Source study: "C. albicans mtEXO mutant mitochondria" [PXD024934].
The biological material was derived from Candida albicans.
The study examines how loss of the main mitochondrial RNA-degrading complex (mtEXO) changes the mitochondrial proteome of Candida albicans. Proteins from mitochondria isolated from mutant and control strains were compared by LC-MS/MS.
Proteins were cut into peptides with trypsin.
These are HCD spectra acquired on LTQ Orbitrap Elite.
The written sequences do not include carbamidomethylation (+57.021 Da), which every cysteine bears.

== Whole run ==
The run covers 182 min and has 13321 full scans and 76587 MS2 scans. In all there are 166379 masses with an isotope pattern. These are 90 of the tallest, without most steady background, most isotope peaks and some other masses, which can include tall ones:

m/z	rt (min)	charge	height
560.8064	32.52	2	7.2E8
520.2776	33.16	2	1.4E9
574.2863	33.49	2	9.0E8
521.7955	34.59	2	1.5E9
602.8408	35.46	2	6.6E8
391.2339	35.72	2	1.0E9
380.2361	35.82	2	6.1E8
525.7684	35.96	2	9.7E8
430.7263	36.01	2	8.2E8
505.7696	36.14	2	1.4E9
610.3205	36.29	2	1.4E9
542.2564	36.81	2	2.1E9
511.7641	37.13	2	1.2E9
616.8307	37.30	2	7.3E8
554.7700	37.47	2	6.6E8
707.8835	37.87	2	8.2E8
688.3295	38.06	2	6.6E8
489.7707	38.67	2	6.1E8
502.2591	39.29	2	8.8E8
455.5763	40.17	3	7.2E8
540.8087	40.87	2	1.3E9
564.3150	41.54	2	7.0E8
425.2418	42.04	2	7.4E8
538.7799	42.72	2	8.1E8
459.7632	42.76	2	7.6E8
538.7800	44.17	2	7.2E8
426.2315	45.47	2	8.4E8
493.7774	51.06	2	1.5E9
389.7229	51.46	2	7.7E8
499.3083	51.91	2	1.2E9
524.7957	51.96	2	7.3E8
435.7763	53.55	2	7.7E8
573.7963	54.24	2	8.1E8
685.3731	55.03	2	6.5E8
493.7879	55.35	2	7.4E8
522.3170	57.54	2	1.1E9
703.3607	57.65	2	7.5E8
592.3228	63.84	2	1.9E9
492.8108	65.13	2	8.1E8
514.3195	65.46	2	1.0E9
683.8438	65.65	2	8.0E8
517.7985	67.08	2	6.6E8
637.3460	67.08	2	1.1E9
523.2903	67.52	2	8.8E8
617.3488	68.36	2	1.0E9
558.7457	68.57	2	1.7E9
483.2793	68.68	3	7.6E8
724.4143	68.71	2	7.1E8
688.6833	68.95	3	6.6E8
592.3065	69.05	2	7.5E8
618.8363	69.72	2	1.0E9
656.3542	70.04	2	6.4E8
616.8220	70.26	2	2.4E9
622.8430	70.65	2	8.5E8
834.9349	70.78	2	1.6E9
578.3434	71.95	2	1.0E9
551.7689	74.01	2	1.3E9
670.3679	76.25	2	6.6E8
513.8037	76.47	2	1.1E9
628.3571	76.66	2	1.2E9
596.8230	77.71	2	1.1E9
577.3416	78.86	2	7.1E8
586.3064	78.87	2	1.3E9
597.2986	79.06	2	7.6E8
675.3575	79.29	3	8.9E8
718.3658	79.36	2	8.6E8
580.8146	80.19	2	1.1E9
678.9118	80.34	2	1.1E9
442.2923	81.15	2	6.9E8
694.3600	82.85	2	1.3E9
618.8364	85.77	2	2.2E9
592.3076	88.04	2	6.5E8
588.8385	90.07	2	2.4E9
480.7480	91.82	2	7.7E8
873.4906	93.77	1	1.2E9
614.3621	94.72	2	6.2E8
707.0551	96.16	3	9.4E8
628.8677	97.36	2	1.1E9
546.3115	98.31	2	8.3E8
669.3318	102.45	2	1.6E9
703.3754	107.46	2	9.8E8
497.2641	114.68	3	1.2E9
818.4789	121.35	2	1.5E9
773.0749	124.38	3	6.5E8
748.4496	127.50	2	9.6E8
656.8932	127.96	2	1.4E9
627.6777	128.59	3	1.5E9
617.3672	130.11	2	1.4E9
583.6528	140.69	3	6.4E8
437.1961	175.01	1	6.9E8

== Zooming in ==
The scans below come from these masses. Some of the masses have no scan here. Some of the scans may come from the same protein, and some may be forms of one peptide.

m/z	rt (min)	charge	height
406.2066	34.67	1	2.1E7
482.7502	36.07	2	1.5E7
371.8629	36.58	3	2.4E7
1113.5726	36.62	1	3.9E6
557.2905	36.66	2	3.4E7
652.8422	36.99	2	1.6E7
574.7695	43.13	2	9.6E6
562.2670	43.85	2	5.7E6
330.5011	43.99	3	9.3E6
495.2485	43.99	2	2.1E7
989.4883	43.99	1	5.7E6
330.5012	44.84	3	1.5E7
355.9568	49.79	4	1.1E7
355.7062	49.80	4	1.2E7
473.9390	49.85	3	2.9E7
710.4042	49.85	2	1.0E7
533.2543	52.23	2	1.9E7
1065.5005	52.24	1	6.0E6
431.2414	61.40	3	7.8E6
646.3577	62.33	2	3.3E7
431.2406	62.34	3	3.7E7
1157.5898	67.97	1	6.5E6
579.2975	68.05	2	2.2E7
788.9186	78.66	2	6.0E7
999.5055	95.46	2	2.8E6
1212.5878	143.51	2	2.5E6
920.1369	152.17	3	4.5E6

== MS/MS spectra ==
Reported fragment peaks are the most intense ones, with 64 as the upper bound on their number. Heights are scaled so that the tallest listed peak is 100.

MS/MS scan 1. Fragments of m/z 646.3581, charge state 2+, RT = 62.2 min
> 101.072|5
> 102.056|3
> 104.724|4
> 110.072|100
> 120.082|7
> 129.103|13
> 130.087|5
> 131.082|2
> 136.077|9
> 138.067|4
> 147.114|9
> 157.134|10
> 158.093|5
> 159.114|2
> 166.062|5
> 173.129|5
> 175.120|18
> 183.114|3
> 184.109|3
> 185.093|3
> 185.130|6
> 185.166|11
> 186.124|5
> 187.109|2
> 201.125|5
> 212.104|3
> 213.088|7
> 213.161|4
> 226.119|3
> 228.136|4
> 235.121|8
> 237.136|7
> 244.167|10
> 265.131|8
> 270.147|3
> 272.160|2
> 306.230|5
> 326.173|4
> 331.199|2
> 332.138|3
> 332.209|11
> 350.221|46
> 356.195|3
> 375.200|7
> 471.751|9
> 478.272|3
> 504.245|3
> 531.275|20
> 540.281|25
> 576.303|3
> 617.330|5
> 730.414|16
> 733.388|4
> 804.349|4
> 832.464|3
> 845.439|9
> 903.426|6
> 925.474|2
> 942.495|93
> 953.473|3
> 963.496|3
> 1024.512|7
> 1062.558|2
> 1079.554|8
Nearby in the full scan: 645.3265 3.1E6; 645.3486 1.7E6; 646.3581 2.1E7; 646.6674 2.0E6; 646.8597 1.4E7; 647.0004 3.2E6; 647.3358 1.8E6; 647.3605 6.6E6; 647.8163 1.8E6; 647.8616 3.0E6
Suggested sequence: IVHPDILEAER
Reliability: very high
Source protein: Mitochondrial 54S ribosomal protein YmL27 (MRPL27, Q5AHY8)
Peak identities:
immonium E 102.06
immonium H 110.07
y1-17 158.09
y1 175.12
int(PD-28) 185.09
a2 185.17
int(PD) 213.09
b2 213.16
int(HP) 235.12
int(VH) 237.14
int(PDI) 326.17
b3-18 332.21
b3 350.22
y3 375.20
y8^2 471.75
y4 504.25
y9-18^2 531.28
y9^2 540.28
y5 617.33
y6 730.41
y7 845.44
y8-17 925.47
y8 942.50
y9 1079.55

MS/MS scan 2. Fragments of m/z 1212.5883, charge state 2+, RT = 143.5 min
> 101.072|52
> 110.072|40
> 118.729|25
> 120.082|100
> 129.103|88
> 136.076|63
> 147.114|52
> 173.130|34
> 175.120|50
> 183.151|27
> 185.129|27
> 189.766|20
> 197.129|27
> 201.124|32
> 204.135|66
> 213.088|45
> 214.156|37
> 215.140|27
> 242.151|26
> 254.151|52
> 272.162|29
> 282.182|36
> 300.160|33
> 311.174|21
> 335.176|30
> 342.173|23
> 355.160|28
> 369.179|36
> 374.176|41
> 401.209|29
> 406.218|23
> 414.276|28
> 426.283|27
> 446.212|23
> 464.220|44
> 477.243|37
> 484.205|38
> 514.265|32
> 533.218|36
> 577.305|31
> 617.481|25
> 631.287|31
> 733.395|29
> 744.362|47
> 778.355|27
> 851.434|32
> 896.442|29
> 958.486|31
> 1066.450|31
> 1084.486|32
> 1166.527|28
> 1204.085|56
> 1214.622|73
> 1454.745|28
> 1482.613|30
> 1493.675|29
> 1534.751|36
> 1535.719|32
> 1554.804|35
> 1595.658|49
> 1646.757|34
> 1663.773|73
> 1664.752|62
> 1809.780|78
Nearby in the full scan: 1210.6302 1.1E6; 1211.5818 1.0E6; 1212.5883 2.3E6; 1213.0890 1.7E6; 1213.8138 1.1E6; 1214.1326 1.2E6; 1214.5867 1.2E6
Suggested sequence: QIGDSFLGINESDTEQLIEMGK
Reliability: high
Source protein: Dao2p (DAO2, A0A1D8PLT7)
Peak identities:
a1 101.07
immonium F 120.08
y1-18 129.10
y1 147.11
y2 204.14
a2 214.16
b2 242.15
y3 335.18
int(IEM) 374.18
y4-18 446.21
y4 464.22
b5-17 484.21
y5 577.31
b7-17 744.36
parent-17^2 1204.09
y13 1493.68
y15-17 1646.76

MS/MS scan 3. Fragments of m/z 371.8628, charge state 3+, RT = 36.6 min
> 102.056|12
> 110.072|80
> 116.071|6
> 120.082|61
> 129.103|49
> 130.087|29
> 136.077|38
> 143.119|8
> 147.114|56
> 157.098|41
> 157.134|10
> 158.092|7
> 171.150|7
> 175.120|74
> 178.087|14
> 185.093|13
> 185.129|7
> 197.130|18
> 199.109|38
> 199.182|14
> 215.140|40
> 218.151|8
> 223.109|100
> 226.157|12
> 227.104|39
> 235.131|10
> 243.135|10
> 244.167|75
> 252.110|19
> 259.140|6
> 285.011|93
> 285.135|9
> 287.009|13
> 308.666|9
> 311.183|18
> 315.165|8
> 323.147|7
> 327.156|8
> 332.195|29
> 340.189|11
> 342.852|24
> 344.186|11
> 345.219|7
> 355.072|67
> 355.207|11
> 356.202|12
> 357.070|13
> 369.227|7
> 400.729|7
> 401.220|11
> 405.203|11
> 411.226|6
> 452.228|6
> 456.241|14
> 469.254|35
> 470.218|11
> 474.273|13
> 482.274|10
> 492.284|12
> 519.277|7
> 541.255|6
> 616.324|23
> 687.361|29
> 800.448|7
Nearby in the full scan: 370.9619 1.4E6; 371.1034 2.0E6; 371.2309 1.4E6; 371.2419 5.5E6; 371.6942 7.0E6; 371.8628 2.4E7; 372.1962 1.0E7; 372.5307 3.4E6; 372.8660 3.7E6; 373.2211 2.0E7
Suggested sequence: SPELAFHNAK
Reliability: very high
Source protein: Mitochondrial 54S ribosomal protein YmL27 (MRPL27, Q5AHY8)
Peak identities:
immonium E 102.06
immonium H 110.07
immonium F 120.08
y1-18 129.10
y1-17 130.09
y1 147.11
a2 157.10
b2 185.09
y2 218.15
y4^2 235.13
y5^2 308.67
y3-17 315.17
int(HNA) 323.15
y3 332.20
int(PEL) 340.19
y9^3 342.85
y6^2 344.19
y7^2 400.73
int(PELA) 411.23
y4-17 452.23
y8-18^2 456.24
y4 469.25
int(AFHN) 470.22
y5 616.32
y6 687.36
y7 800.45

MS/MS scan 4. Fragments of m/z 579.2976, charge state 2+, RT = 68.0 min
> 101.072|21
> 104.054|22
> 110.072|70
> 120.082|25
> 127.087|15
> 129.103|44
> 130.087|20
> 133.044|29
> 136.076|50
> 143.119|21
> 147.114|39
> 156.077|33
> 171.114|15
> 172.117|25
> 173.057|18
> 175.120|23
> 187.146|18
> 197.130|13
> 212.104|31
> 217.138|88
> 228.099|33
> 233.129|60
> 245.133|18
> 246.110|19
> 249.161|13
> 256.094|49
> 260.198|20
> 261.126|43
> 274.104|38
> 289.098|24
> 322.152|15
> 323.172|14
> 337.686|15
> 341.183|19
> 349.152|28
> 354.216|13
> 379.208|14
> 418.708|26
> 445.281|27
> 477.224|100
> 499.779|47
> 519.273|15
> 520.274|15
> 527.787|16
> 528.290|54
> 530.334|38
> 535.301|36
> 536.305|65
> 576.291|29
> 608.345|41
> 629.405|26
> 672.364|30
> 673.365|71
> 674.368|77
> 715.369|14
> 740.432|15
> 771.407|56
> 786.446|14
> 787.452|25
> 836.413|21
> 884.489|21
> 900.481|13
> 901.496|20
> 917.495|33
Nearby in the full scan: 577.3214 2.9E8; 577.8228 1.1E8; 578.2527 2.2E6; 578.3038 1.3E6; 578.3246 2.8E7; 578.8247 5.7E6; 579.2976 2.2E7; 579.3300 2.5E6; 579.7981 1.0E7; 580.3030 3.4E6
Suggested sequence: DGTLYYGQLK
Reliability: very high
Source protein: Mitochondrial 54S ribosomal protein YmL27 (MRPL27, Q5AHY8)
Peak identities:
immonium Q 101.07
y1-18 129.10
y1-17 130.09
immonium Y 136.08
y1 147.11
b2 173.06
a3 246.11
b3-18 256.09
y2 260.20
b3 274.10
y4 445.28
y5 608.35
y6 771.41
y7 884.49

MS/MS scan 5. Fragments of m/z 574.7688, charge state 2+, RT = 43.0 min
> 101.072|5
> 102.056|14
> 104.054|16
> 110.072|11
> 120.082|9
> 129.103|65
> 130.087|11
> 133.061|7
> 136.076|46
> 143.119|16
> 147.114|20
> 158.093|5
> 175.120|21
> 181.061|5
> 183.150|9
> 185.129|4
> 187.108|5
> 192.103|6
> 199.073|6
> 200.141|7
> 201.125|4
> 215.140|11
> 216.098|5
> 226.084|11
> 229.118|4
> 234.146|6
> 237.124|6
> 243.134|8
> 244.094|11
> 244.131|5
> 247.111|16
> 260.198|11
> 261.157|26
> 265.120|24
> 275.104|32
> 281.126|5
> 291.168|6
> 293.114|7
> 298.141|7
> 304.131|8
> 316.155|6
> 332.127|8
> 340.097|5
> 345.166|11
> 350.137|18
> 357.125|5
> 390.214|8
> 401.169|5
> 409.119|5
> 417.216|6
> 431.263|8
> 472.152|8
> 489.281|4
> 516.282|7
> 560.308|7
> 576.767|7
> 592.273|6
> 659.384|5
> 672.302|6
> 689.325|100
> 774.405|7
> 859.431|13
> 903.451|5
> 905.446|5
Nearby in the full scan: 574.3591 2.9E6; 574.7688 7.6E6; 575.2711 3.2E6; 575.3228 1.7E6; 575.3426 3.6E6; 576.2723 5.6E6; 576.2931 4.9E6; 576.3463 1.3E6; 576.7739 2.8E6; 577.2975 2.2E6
Suggested sequence: ENMDVEGIKN
Reliability: very high
Source protein: Mitochondrial 54S ribosomal protein YmL27 (MRPL27, Q5AHY8)
Peak identities:
a1 102.06
immonium M 104.05
y1 133.06
a2 216.10
b2-18 226.08
b2 244.09
y2-17 244.13
y2 261.16
b3-18 357.13
y4 431.26
b4-18 472.15
y5 560.31
y7 774.41
y8 905.45

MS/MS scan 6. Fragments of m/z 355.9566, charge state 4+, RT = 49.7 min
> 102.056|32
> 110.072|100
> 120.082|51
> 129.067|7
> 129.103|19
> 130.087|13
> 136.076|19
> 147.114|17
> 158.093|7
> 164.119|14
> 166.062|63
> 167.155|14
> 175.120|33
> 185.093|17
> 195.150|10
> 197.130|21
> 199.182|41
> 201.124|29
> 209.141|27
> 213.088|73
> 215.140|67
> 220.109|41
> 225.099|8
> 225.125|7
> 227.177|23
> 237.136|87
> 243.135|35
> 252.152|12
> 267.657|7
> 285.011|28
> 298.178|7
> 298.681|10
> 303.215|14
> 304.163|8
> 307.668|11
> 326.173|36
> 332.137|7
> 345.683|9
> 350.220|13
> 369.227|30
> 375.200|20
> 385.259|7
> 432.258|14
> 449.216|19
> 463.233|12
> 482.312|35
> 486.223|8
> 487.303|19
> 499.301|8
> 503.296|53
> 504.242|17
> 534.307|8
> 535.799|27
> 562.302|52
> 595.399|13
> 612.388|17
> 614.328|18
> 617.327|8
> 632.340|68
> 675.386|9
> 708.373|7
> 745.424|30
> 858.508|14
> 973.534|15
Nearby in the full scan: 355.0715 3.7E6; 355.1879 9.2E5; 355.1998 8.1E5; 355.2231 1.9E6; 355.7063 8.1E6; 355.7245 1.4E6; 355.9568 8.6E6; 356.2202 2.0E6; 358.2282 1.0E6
Suggested sequence: IVHPDILEAERK with an M+1 precursor
Reliability: very high
Source protein: Mitochondrial 54S ribosomal protein YmL27 (MRPL27, Q5AHY8)
Peak identities:
immonium E 102.06
immonium H 110.07
y1-18 129.10
y1-17 130.09
y1 147.11
b2-18 195.15
y4^2 252.15
y2 303.22
y5-18^2 307.67
int(PDI) 326.17
b3 350.22
y3 432.26
int(VHPD) 449.22
int(HPDI) 463.23
y4 503.30
a5 534.31
y9^2 535.80
b5 562.30
y5-18 614.33
y5 632.34
b6 675.39
y6 745.42
y7 858.51
y8 973.53

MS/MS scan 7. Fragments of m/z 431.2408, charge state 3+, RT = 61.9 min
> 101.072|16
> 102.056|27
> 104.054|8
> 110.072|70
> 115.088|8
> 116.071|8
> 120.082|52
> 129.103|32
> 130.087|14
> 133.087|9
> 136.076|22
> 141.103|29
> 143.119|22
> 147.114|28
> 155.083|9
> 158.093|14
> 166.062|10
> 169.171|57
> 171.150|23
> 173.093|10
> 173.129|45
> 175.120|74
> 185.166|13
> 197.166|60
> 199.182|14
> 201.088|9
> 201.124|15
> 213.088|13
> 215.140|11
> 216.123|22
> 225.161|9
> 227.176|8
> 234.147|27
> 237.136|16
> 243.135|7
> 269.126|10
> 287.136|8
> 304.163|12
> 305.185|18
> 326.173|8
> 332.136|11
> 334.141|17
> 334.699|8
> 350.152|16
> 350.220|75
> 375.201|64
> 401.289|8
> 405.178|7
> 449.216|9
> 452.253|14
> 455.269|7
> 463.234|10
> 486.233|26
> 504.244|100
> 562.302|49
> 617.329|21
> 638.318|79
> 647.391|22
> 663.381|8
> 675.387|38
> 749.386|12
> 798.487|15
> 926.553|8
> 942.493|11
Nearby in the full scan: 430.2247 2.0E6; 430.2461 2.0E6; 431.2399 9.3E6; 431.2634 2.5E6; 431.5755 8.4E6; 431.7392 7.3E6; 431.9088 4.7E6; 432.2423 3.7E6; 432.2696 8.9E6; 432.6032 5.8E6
Same neutral mass as scan 1, in a different charge state and at about the same time. The peaks in common include that scan's b3, y1, y3, y4, y5 and y8.
Suggested sequence: IVHPDILEAER
Reliability: very high
Source protein: Mitochondrial 54S ribosomal protein YmL27 (MRPL27, Q5AHY8)
Peak identities:
immonium E 102.06
immonium H 110.07
y1-17 158.09
y1 175.12
a2 185.17
y2-17 287.14
y2 304.16
int(PDI) 326.17
b3 350.22
y3 375.20
int(VHPD) 449.22
y8-17^2 463.23
y4-18 486.23
y4 504.24
b5 562.30
y5 617.33
a6 647.39
b6 675.39
y8 942.49

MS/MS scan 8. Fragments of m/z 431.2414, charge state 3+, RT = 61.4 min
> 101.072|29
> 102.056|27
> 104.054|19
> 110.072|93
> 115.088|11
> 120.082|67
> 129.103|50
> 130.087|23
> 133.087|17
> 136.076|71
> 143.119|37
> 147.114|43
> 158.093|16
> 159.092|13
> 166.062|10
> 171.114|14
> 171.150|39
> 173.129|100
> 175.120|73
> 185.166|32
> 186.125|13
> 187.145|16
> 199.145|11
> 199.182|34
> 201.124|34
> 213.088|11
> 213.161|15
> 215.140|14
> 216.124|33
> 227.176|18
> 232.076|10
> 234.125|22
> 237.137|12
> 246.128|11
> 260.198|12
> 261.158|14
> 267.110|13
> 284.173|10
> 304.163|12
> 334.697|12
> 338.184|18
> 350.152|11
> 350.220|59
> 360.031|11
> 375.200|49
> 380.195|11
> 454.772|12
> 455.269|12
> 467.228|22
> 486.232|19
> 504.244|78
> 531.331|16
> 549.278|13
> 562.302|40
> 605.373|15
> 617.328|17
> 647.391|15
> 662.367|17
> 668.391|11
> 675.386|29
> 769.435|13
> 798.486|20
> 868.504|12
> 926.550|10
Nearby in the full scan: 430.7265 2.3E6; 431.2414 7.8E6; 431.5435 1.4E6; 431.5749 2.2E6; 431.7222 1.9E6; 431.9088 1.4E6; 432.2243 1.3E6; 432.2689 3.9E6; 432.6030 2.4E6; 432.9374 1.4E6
Same neutral mass as scan 1, at another charge. Shared peaks include that scan's b2, b3, y1, y3, y4 and y5.
Suggested sequence: IVHPDILEAER
Reliability: very high
Source protein: Mitochondrial 54S ribosomal protein YmL27 (MRPL27, Q5AHY8)
Peak identities:
immonium E 102.06
immonium H 110.07
y1-17 158.09
y1 175.12
a2 185.17
b2 213.16
y2 304.16
b3 350.22
y3 375.20
y4-18 486.23
y4 504.24
b5 562.30
y5 617.33
a6 647.39
b6 675.39

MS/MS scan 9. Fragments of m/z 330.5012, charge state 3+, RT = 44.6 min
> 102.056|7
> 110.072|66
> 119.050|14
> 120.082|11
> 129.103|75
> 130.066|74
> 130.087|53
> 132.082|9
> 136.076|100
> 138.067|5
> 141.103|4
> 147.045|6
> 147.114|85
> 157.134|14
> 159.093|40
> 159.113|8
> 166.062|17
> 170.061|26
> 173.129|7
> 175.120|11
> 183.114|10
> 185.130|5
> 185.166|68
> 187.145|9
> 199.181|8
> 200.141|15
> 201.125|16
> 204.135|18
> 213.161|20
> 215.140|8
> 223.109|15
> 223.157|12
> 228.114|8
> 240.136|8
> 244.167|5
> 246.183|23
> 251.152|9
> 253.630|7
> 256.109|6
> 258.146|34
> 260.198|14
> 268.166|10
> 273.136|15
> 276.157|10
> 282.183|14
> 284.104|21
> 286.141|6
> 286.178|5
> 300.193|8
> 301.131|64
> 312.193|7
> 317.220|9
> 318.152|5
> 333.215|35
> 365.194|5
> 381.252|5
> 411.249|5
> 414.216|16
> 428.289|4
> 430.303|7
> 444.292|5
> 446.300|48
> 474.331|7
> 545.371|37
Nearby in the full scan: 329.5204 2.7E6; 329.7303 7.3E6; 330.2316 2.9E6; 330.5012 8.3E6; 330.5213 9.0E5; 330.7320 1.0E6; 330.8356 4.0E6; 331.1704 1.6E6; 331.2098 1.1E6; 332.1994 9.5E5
Suggested sequence: YHINWEK
Reliability: moderate
Source protein: Mitochondrial 54S ribosomal protein YmL27 (MRPL27, Q5AHY8), if the peptide is right
Peak identities:
immonium E 102.06
immonium H 110.07
y1-18 129.10
y2-17^2 130.07
y1-17 130.09
immonium Y 136.08
y1 147.11
immonium W 159.09
y3-17^2 223.11
int(HI-28) 223.16
int(HI) 251.15
y2-18 258.15
a2 273.14
y2 276.16
b2 301.13
int(HIN) 365.19
b3 414.22

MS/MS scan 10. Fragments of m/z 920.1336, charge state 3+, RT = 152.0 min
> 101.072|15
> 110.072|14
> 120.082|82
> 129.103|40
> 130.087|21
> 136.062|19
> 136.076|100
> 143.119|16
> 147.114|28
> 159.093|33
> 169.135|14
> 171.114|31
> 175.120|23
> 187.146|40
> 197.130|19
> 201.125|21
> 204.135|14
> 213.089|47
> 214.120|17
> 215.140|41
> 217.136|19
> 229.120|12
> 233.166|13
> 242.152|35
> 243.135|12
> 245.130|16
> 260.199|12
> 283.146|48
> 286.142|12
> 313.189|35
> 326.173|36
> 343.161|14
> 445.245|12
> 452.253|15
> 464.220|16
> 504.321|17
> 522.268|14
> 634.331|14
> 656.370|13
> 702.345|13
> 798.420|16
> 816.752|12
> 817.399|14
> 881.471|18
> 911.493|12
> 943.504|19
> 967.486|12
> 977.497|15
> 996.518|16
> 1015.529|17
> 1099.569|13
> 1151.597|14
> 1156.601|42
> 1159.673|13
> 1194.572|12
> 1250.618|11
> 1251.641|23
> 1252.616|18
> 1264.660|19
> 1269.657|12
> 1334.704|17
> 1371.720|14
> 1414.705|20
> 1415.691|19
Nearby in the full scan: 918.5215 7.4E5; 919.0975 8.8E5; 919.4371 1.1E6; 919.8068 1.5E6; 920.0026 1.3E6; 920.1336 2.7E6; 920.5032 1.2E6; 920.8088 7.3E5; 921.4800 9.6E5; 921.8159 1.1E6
Suggested sequence: YFPDLMTQDVNVNNGKPFFEILR with an M+1 precursor
Reliability: very low
Source protein: Dao2p (DAO2, A0A1D8PLT7), if the peptide is right
Peak identities:
immonium Q 101.07
immonium F 120.08
immonium Y 136.08
y1 175.12
a2 283.15
int(VNV) 313.19
int(PDL) 326.17
int(QDV) 343.16
y7-18^2 452.25
y15^2 881.47
y11 1334.70

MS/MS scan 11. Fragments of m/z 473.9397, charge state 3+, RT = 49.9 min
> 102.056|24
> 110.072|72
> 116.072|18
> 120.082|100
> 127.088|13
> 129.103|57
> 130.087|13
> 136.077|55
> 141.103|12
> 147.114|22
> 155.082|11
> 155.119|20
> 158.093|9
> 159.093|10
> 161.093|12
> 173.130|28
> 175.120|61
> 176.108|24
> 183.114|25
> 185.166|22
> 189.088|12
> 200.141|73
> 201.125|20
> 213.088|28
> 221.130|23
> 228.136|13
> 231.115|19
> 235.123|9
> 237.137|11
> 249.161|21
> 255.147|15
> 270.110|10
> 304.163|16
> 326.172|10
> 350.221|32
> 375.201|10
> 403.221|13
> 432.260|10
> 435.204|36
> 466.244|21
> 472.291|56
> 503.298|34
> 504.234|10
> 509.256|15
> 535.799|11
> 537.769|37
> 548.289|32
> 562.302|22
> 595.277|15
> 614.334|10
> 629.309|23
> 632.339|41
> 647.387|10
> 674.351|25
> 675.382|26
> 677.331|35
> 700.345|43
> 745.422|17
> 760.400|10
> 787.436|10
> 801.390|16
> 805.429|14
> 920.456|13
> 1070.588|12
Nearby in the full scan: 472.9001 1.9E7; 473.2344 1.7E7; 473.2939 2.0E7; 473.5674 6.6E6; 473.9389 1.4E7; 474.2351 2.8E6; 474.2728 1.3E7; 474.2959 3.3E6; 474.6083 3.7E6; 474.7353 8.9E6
Relative to scan 8, the neutral mass is about 128.09 Da heavier. The peaks in common include that scan's b3, b5 and b6. Shifted by that mass: scan 8's y2 to 432.26 (y3 here), y3 to 503.30 (y4 here), y4 to 632.34 (y5 here), y5 to 745.42 (y6 here).
Suggested sequence: IVHPDILEAERK
Reliability: very high
Source protein: Mitochondrial 54S ribosomal protein YmL27 (MRPL27, Q5AHY8)
Peak identities:
immonium E 102.06
immonium H 110.07
y1-18 129.10
y1-17 130.09
y1 147.11
a2 185.17
int(PDI) 326.17
b3 350.22
y10^3 403.22
y3 432.26
y4 503.30
y9^2 535.80
b5 562.30
y5-18 614.33
y5 632.34
a6 647.39
b6 675.38
y6 745.42
y9 1070.59

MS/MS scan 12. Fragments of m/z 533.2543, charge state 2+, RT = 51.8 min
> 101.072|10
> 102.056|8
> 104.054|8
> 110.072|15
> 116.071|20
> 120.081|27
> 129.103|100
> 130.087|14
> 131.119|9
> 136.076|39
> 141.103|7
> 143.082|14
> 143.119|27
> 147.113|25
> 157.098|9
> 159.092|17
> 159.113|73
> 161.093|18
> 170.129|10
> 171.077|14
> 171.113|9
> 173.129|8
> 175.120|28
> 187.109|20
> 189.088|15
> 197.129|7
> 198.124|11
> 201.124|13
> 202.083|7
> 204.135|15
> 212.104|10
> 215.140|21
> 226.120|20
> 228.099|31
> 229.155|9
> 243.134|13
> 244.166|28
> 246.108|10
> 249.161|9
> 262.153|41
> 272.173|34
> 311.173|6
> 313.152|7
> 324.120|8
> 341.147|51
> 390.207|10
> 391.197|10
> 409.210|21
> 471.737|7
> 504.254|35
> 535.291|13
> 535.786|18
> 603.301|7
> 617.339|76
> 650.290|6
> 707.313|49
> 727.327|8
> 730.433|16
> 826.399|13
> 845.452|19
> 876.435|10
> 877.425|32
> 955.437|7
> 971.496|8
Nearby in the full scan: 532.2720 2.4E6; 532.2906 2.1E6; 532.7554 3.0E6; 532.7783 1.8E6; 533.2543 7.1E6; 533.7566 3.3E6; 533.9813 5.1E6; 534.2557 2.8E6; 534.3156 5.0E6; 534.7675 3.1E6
Suggested sequence: STGIGSWDSR
Reliability: very high
Source protein: Mitochondrial 54S ribosomal protein YmL27 (MRPL27, Q5AHY8)
Peak identities:
immonium W 159.09
a2 161.09
b2-18 171.08
y1 175.12
b2 189.09
b3-18 228.10
b3 246.11
y2 262.15
y5 650.29
y6 707.31
y8 877.43

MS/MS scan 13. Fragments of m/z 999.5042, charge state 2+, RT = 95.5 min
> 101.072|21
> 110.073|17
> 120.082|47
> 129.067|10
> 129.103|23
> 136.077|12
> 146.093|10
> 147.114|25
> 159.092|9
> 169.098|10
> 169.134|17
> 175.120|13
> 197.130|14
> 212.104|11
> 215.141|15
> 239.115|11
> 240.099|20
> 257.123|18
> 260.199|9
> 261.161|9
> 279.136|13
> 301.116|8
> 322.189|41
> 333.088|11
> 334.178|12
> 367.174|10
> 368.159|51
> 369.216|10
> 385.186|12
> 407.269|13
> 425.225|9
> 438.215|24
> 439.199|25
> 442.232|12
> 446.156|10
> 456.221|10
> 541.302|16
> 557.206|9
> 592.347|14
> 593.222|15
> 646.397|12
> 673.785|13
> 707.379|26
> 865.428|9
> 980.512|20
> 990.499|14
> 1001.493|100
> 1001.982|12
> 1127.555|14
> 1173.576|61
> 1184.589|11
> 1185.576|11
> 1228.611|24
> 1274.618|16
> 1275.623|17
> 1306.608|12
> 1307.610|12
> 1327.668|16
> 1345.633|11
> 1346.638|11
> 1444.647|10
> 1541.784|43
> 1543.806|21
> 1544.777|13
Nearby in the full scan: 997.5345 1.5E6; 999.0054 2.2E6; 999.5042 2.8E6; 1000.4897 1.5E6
Suggested sequence: QQQAPVATPPNPSMIDFR with an M+1 precursor
Reliability: very high
Source protein: Arc1p (ARC1, A0A1D8PSC8)
Peak identities:
a1 101.07
immonium F 120.08
int(AP) 169.10
int(PV-28) 169.13
y1 175.12
int(PV) 197.13
int(PN) 212.10
b2-18 239.12
b2-17 240.10
b2 257.12
y2 322.19
b3-18 367.17
b3-17 368.16
int(PVAT) 369.22
b3 385.19
b4-18 438.22
b4-17 439.20
b4 456.22
y7 865.43
parent-17^2 990.50
b10-17 1001.49
y10 1173.58
y11 1274.62
y11 M+1 1275.62
y12-18 1327.67
y12 1345.63
y12 M+1 1346.64
y14 1541.78

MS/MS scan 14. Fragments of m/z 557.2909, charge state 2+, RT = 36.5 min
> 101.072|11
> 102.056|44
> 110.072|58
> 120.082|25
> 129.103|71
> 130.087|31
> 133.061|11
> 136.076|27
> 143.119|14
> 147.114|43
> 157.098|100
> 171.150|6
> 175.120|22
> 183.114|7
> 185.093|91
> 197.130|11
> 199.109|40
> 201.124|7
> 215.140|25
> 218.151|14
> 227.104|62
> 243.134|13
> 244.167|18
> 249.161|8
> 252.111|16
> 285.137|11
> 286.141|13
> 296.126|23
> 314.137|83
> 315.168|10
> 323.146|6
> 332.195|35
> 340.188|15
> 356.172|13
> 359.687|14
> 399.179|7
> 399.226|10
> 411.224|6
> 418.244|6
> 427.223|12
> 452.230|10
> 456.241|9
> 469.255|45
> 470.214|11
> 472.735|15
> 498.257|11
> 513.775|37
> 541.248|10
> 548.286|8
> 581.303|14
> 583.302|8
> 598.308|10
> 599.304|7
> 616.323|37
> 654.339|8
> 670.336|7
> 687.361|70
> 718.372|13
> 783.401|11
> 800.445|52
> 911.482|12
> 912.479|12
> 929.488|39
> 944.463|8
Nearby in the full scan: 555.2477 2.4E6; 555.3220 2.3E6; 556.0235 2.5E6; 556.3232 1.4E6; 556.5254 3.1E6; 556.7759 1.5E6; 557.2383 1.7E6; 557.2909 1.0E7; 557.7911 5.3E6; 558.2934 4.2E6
Same neutral mass as scan 3, at another charge and at about the same time. The peaks in common include scan 3's b2, y1, y2, y3, y4, y5, y6 and y7.
Suggested sequence: SPELAFHNAK
Reliability: very high
Source protein: Mitochondrial 54S ribosomal protein YmL27 (MRPL27, Q5AHY8)
Peak identities:
immonium E 102.06
immonium H 110.07
immonium F 120.08
y1-18 129.10
y1-17 130.09
y1 147.11
a2 157.10
b2 185.09
int(PE-28) 199.11
y2-17 201.12
int(EL-28) 215.14
y2 218.15
int(PE) 227.10
int(EL) 243.13
int(HN) 252.11
int(FH) 285.14
a3 286.14
b3-18 296.13
b3 314.14
y3-17 315.17
int(HNA) 323.15
y3 332.20
int(PEL) 340.19
int(AFH) 356.17
int(FHN) 399.18
a4 399.23
int(PELA) 411.22
b4 427.22
y4-17 452.23
y8-18^2 456.24
y4 469.26
int(AFHN) 470.21
b5 498.26
y9^2 513.78
parent-18^2 548.29
y5 616.32
y6-17 670.34
y6 687.36
y7 800.45
y8-18 911.48
y8-18 M+1 912.48
y8 929.49

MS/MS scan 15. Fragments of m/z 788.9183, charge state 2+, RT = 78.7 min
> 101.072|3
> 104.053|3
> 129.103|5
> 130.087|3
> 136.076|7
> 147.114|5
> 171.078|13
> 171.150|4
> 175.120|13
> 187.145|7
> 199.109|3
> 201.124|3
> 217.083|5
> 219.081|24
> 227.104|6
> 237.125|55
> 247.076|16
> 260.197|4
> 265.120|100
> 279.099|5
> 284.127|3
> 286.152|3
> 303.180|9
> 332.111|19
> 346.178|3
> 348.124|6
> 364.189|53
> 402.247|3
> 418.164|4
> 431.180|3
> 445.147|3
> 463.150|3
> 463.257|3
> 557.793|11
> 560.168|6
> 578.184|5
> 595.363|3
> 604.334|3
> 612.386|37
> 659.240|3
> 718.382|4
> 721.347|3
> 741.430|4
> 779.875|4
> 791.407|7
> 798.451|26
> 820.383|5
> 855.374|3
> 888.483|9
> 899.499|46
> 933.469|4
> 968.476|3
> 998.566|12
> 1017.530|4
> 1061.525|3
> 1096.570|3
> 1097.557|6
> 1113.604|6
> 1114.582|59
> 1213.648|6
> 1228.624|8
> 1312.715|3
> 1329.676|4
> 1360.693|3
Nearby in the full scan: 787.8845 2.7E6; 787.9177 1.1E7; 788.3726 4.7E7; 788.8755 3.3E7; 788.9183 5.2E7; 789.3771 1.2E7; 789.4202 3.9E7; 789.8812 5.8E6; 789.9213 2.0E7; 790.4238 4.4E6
Suggested sequence: TYVVPEGLNNTELK
Reliability: very high
Source protein: Mitochondrial 54S ribosomal protein YmL27 (MRPL27, Q5AHY8)
Peak identities:
y1-18 129.10
y1-17 130.09
immonium Y 136.08
y1 147.11
int(PE-28) 199.11
int(PE) 227.10
a2 237.13
y2 260.20
b2 265.12
int(PEG) 284.13
b3-18 346.18
b3 364.19
b4 463.26
y10^2 557.79
y5 604.33
y6 718.38
y8 888.48
y9 1017.53
y10-18 1096.57
y10-17 1097.56
y10 1114.58
y11 1213.65
y12 1312.72
Looks chimeric with: DMTDDVTGEPLVQR, charge 2, m/z 788.37; its peaks: y1 175.12, b2 247.08, y2 303.18, b3 348.12, y3 402.25, b4 463.15, y5 612.39, y6 741.43, y7 798.45, y8 899.50, y9 998.57, y11 1228.62, y12 1329.68

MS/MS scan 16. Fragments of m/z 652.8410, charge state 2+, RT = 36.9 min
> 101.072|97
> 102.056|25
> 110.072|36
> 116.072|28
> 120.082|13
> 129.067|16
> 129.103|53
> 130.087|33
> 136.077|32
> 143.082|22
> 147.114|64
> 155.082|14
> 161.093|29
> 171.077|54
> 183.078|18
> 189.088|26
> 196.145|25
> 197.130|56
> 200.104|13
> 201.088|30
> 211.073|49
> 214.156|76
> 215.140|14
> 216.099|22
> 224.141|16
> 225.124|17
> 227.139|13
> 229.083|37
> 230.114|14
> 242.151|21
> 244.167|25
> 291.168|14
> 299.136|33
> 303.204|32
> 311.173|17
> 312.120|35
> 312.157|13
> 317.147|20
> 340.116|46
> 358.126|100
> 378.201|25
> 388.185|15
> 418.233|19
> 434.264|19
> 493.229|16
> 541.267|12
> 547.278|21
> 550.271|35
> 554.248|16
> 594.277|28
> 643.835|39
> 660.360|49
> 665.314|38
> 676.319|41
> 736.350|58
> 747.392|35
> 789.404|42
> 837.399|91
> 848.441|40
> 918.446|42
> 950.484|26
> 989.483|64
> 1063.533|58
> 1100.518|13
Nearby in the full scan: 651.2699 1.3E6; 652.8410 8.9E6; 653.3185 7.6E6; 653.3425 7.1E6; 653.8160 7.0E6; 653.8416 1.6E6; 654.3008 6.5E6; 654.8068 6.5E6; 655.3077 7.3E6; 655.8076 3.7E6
Suggested sequence: QLSQTSPESSIK
Reliability: very high
Source protein: Dao2p (DAO2, A0A1D8PLT7)
Peak identities:
a1 101.07
immonium E 102.06
y1-18 129.10
y1-17 130.09
y1 147.11
a2 214.16
b2-18 224.14
b2-17 225.12
b2 242.15
b3-18 311.17
b3-17 312.16
y4 434.26
b5-17 541.27
parent-18^2 643.84
y6 660.36
y7 747.39
y8 848.44
y10 1063.53
Looks chimeric with: STQAEIEEDGVK, charge 2, m/z 653.32; its peaks: b2 189.09, y3 303.20, b3 317.15, b4 388.19, y4 418.23, y5 547.28, y6 676.32, y7 789.40, y8 918.45, y9 989.48

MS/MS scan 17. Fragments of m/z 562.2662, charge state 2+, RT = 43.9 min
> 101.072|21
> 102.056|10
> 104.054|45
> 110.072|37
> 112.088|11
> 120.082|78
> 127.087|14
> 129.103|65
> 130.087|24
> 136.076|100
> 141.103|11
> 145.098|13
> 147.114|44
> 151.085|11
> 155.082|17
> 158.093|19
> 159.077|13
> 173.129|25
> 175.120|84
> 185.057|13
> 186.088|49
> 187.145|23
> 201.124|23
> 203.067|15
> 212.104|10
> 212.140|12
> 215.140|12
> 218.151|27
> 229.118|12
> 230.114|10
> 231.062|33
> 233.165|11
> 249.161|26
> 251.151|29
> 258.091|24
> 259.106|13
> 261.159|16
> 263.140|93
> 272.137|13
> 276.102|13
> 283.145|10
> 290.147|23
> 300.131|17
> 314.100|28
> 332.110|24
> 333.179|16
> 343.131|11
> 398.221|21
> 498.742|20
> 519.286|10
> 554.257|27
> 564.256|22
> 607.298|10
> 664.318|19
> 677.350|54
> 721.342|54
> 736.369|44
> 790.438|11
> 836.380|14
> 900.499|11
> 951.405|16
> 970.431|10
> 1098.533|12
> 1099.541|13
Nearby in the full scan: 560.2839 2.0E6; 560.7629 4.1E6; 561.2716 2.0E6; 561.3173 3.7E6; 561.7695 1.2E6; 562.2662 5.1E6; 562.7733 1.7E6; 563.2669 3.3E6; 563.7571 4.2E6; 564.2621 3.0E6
Suggested sequence: LDVEQYDNK
Reliability: low
Source protein: Dao2p (DAO2, A0A1D8PLT7), if the peptide is right
Peak identities:
immonium Q 101.07
immonium E 102.06
y1-18 129.10
y1-17 130.09
immonium Y 136.08
y1 147.11
a2 201.12
b2 229.12
y2 261.16

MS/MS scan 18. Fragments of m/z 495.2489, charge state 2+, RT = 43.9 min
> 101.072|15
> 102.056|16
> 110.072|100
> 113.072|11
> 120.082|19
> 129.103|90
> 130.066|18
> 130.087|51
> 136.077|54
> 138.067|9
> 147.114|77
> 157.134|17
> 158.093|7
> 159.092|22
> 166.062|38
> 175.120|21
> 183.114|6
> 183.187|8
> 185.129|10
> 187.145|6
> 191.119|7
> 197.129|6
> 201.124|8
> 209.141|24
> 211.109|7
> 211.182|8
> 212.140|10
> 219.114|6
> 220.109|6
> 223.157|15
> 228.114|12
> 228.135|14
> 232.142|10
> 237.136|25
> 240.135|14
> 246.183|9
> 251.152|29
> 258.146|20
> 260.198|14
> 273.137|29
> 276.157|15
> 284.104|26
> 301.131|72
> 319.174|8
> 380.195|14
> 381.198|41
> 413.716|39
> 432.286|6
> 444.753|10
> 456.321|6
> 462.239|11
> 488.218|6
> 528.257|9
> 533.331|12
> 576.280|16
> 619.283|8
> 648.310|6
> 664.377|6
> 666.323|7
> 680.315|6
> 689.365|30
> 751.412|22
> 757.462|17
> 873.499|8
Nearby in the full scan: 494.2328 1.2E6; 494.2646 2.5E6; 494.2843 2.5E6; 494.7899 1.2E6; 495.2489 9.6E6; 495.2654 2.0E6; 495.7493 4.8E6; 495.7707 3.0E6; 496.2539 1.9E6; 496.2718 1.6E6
Suggested sequence: YHINWEK
Reliability: very high
Source protein: Mitochondrial 54S ribosomal protein YmL27 (MRPL27, Q5AHY8)
Peak identities:
immonium E 102.06
immonium H 110.07
y1-18 129.10
y1-17 130.09
immonium Y 136.08
y1 147.11
immonium W 159.09
int(HI-28) 223.16
int(IN) 228.14
int(HI) 251.15
y2-18 258.15
a2 273.14
y2 276.16
b2 301.13
y6^2 413.72
y3 462.24
b4 528.26
y4 576.28
y5 689.37

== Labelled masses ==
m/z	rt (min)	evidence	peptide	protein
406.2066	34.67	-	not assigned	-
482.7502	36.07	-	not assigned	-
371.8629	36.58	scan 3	SPELAFHNAK	MRPL27
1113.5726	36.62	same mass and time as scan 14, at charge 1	SPELAFHNAK	MRPL27
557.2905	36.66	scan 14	SPELAFHNAK	MRPL27
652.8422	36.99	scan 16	QLSQTSPESSIK	DAO2
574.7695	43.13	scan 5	ENMDVEGIKN	MRPL27
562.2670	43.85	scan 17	LDVEQYDNK (only a guess)	DAO2, if the peptide is right
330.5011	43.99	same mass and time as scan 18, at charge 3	YHINWEK	MRPL27
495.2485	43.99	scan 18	YHINWEK	MRPL27
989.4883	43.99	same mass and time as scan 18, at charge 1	YHINWEK	MRPL27
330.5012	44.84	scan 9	YHINWEK (uncertain)	MRPL27, if the peptide is right
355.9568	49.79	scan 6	IVHPDILEAERK with an M+1 precursor	MRPL27
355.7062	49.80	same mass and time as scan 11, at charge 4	IVHPDILEAERK	MRPL27
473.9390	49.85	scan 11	IVHPDILEAERK	MRPL27
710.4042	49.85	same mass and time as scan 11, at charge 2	IVHPDILEAERK	MRPL27
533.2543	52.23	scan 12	STGIGSWDSR	MRPL27
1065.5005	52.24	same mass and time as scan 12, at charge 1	STGIGSWDSR	MRPL27
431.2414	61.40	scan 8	IVHPDILEAER	MRPL27
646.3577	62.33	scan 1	IVHPDILEAER	MRPL27
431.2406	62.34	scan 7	IVHPDILEAER	MRPL27
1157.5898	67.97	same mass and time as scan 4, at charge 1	DGTLYYGQLK	MRPL27
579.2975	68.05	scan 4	DGTLYYGQLK	MRPL27
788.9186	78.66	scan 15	TYVVPEGLNNTELK	MRPL27
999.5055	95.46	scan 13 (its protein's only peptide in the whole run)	QQQAPVATPPNPSMIDFR with an M+1 precursor	ARC1 (rests on one peptide)
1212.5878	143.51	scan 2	QIGDSFLGINESDTEQLIEMGK	DAO2
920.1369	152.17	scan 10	YFPDLMTQDVNVNNGKPFFEILR with an M+1 precursor (only a guess)	DAO2, if the peptide is right

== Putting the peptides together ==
- Scans 1, 3, 4, 5, 6, 7, 8, 11, 12, 14, 15 and 18: 8 peptides of Mitochondrial 54S ribosomal protein YmL27 (MRPL27, Q5AHY8). These scans cover residues 26-35, 58-67, 70-76, 79-92, 115-124 and 147-168 of its 168 residues. Scan 9 may belong here too.
- Scans 2 and 16: 2 peptides of Dao2p (DAO2, A0A1D8PLT7). These scans cover residues 94-105 and 279-300 of its 385 residues. Scans 10 and 17 may belong here too.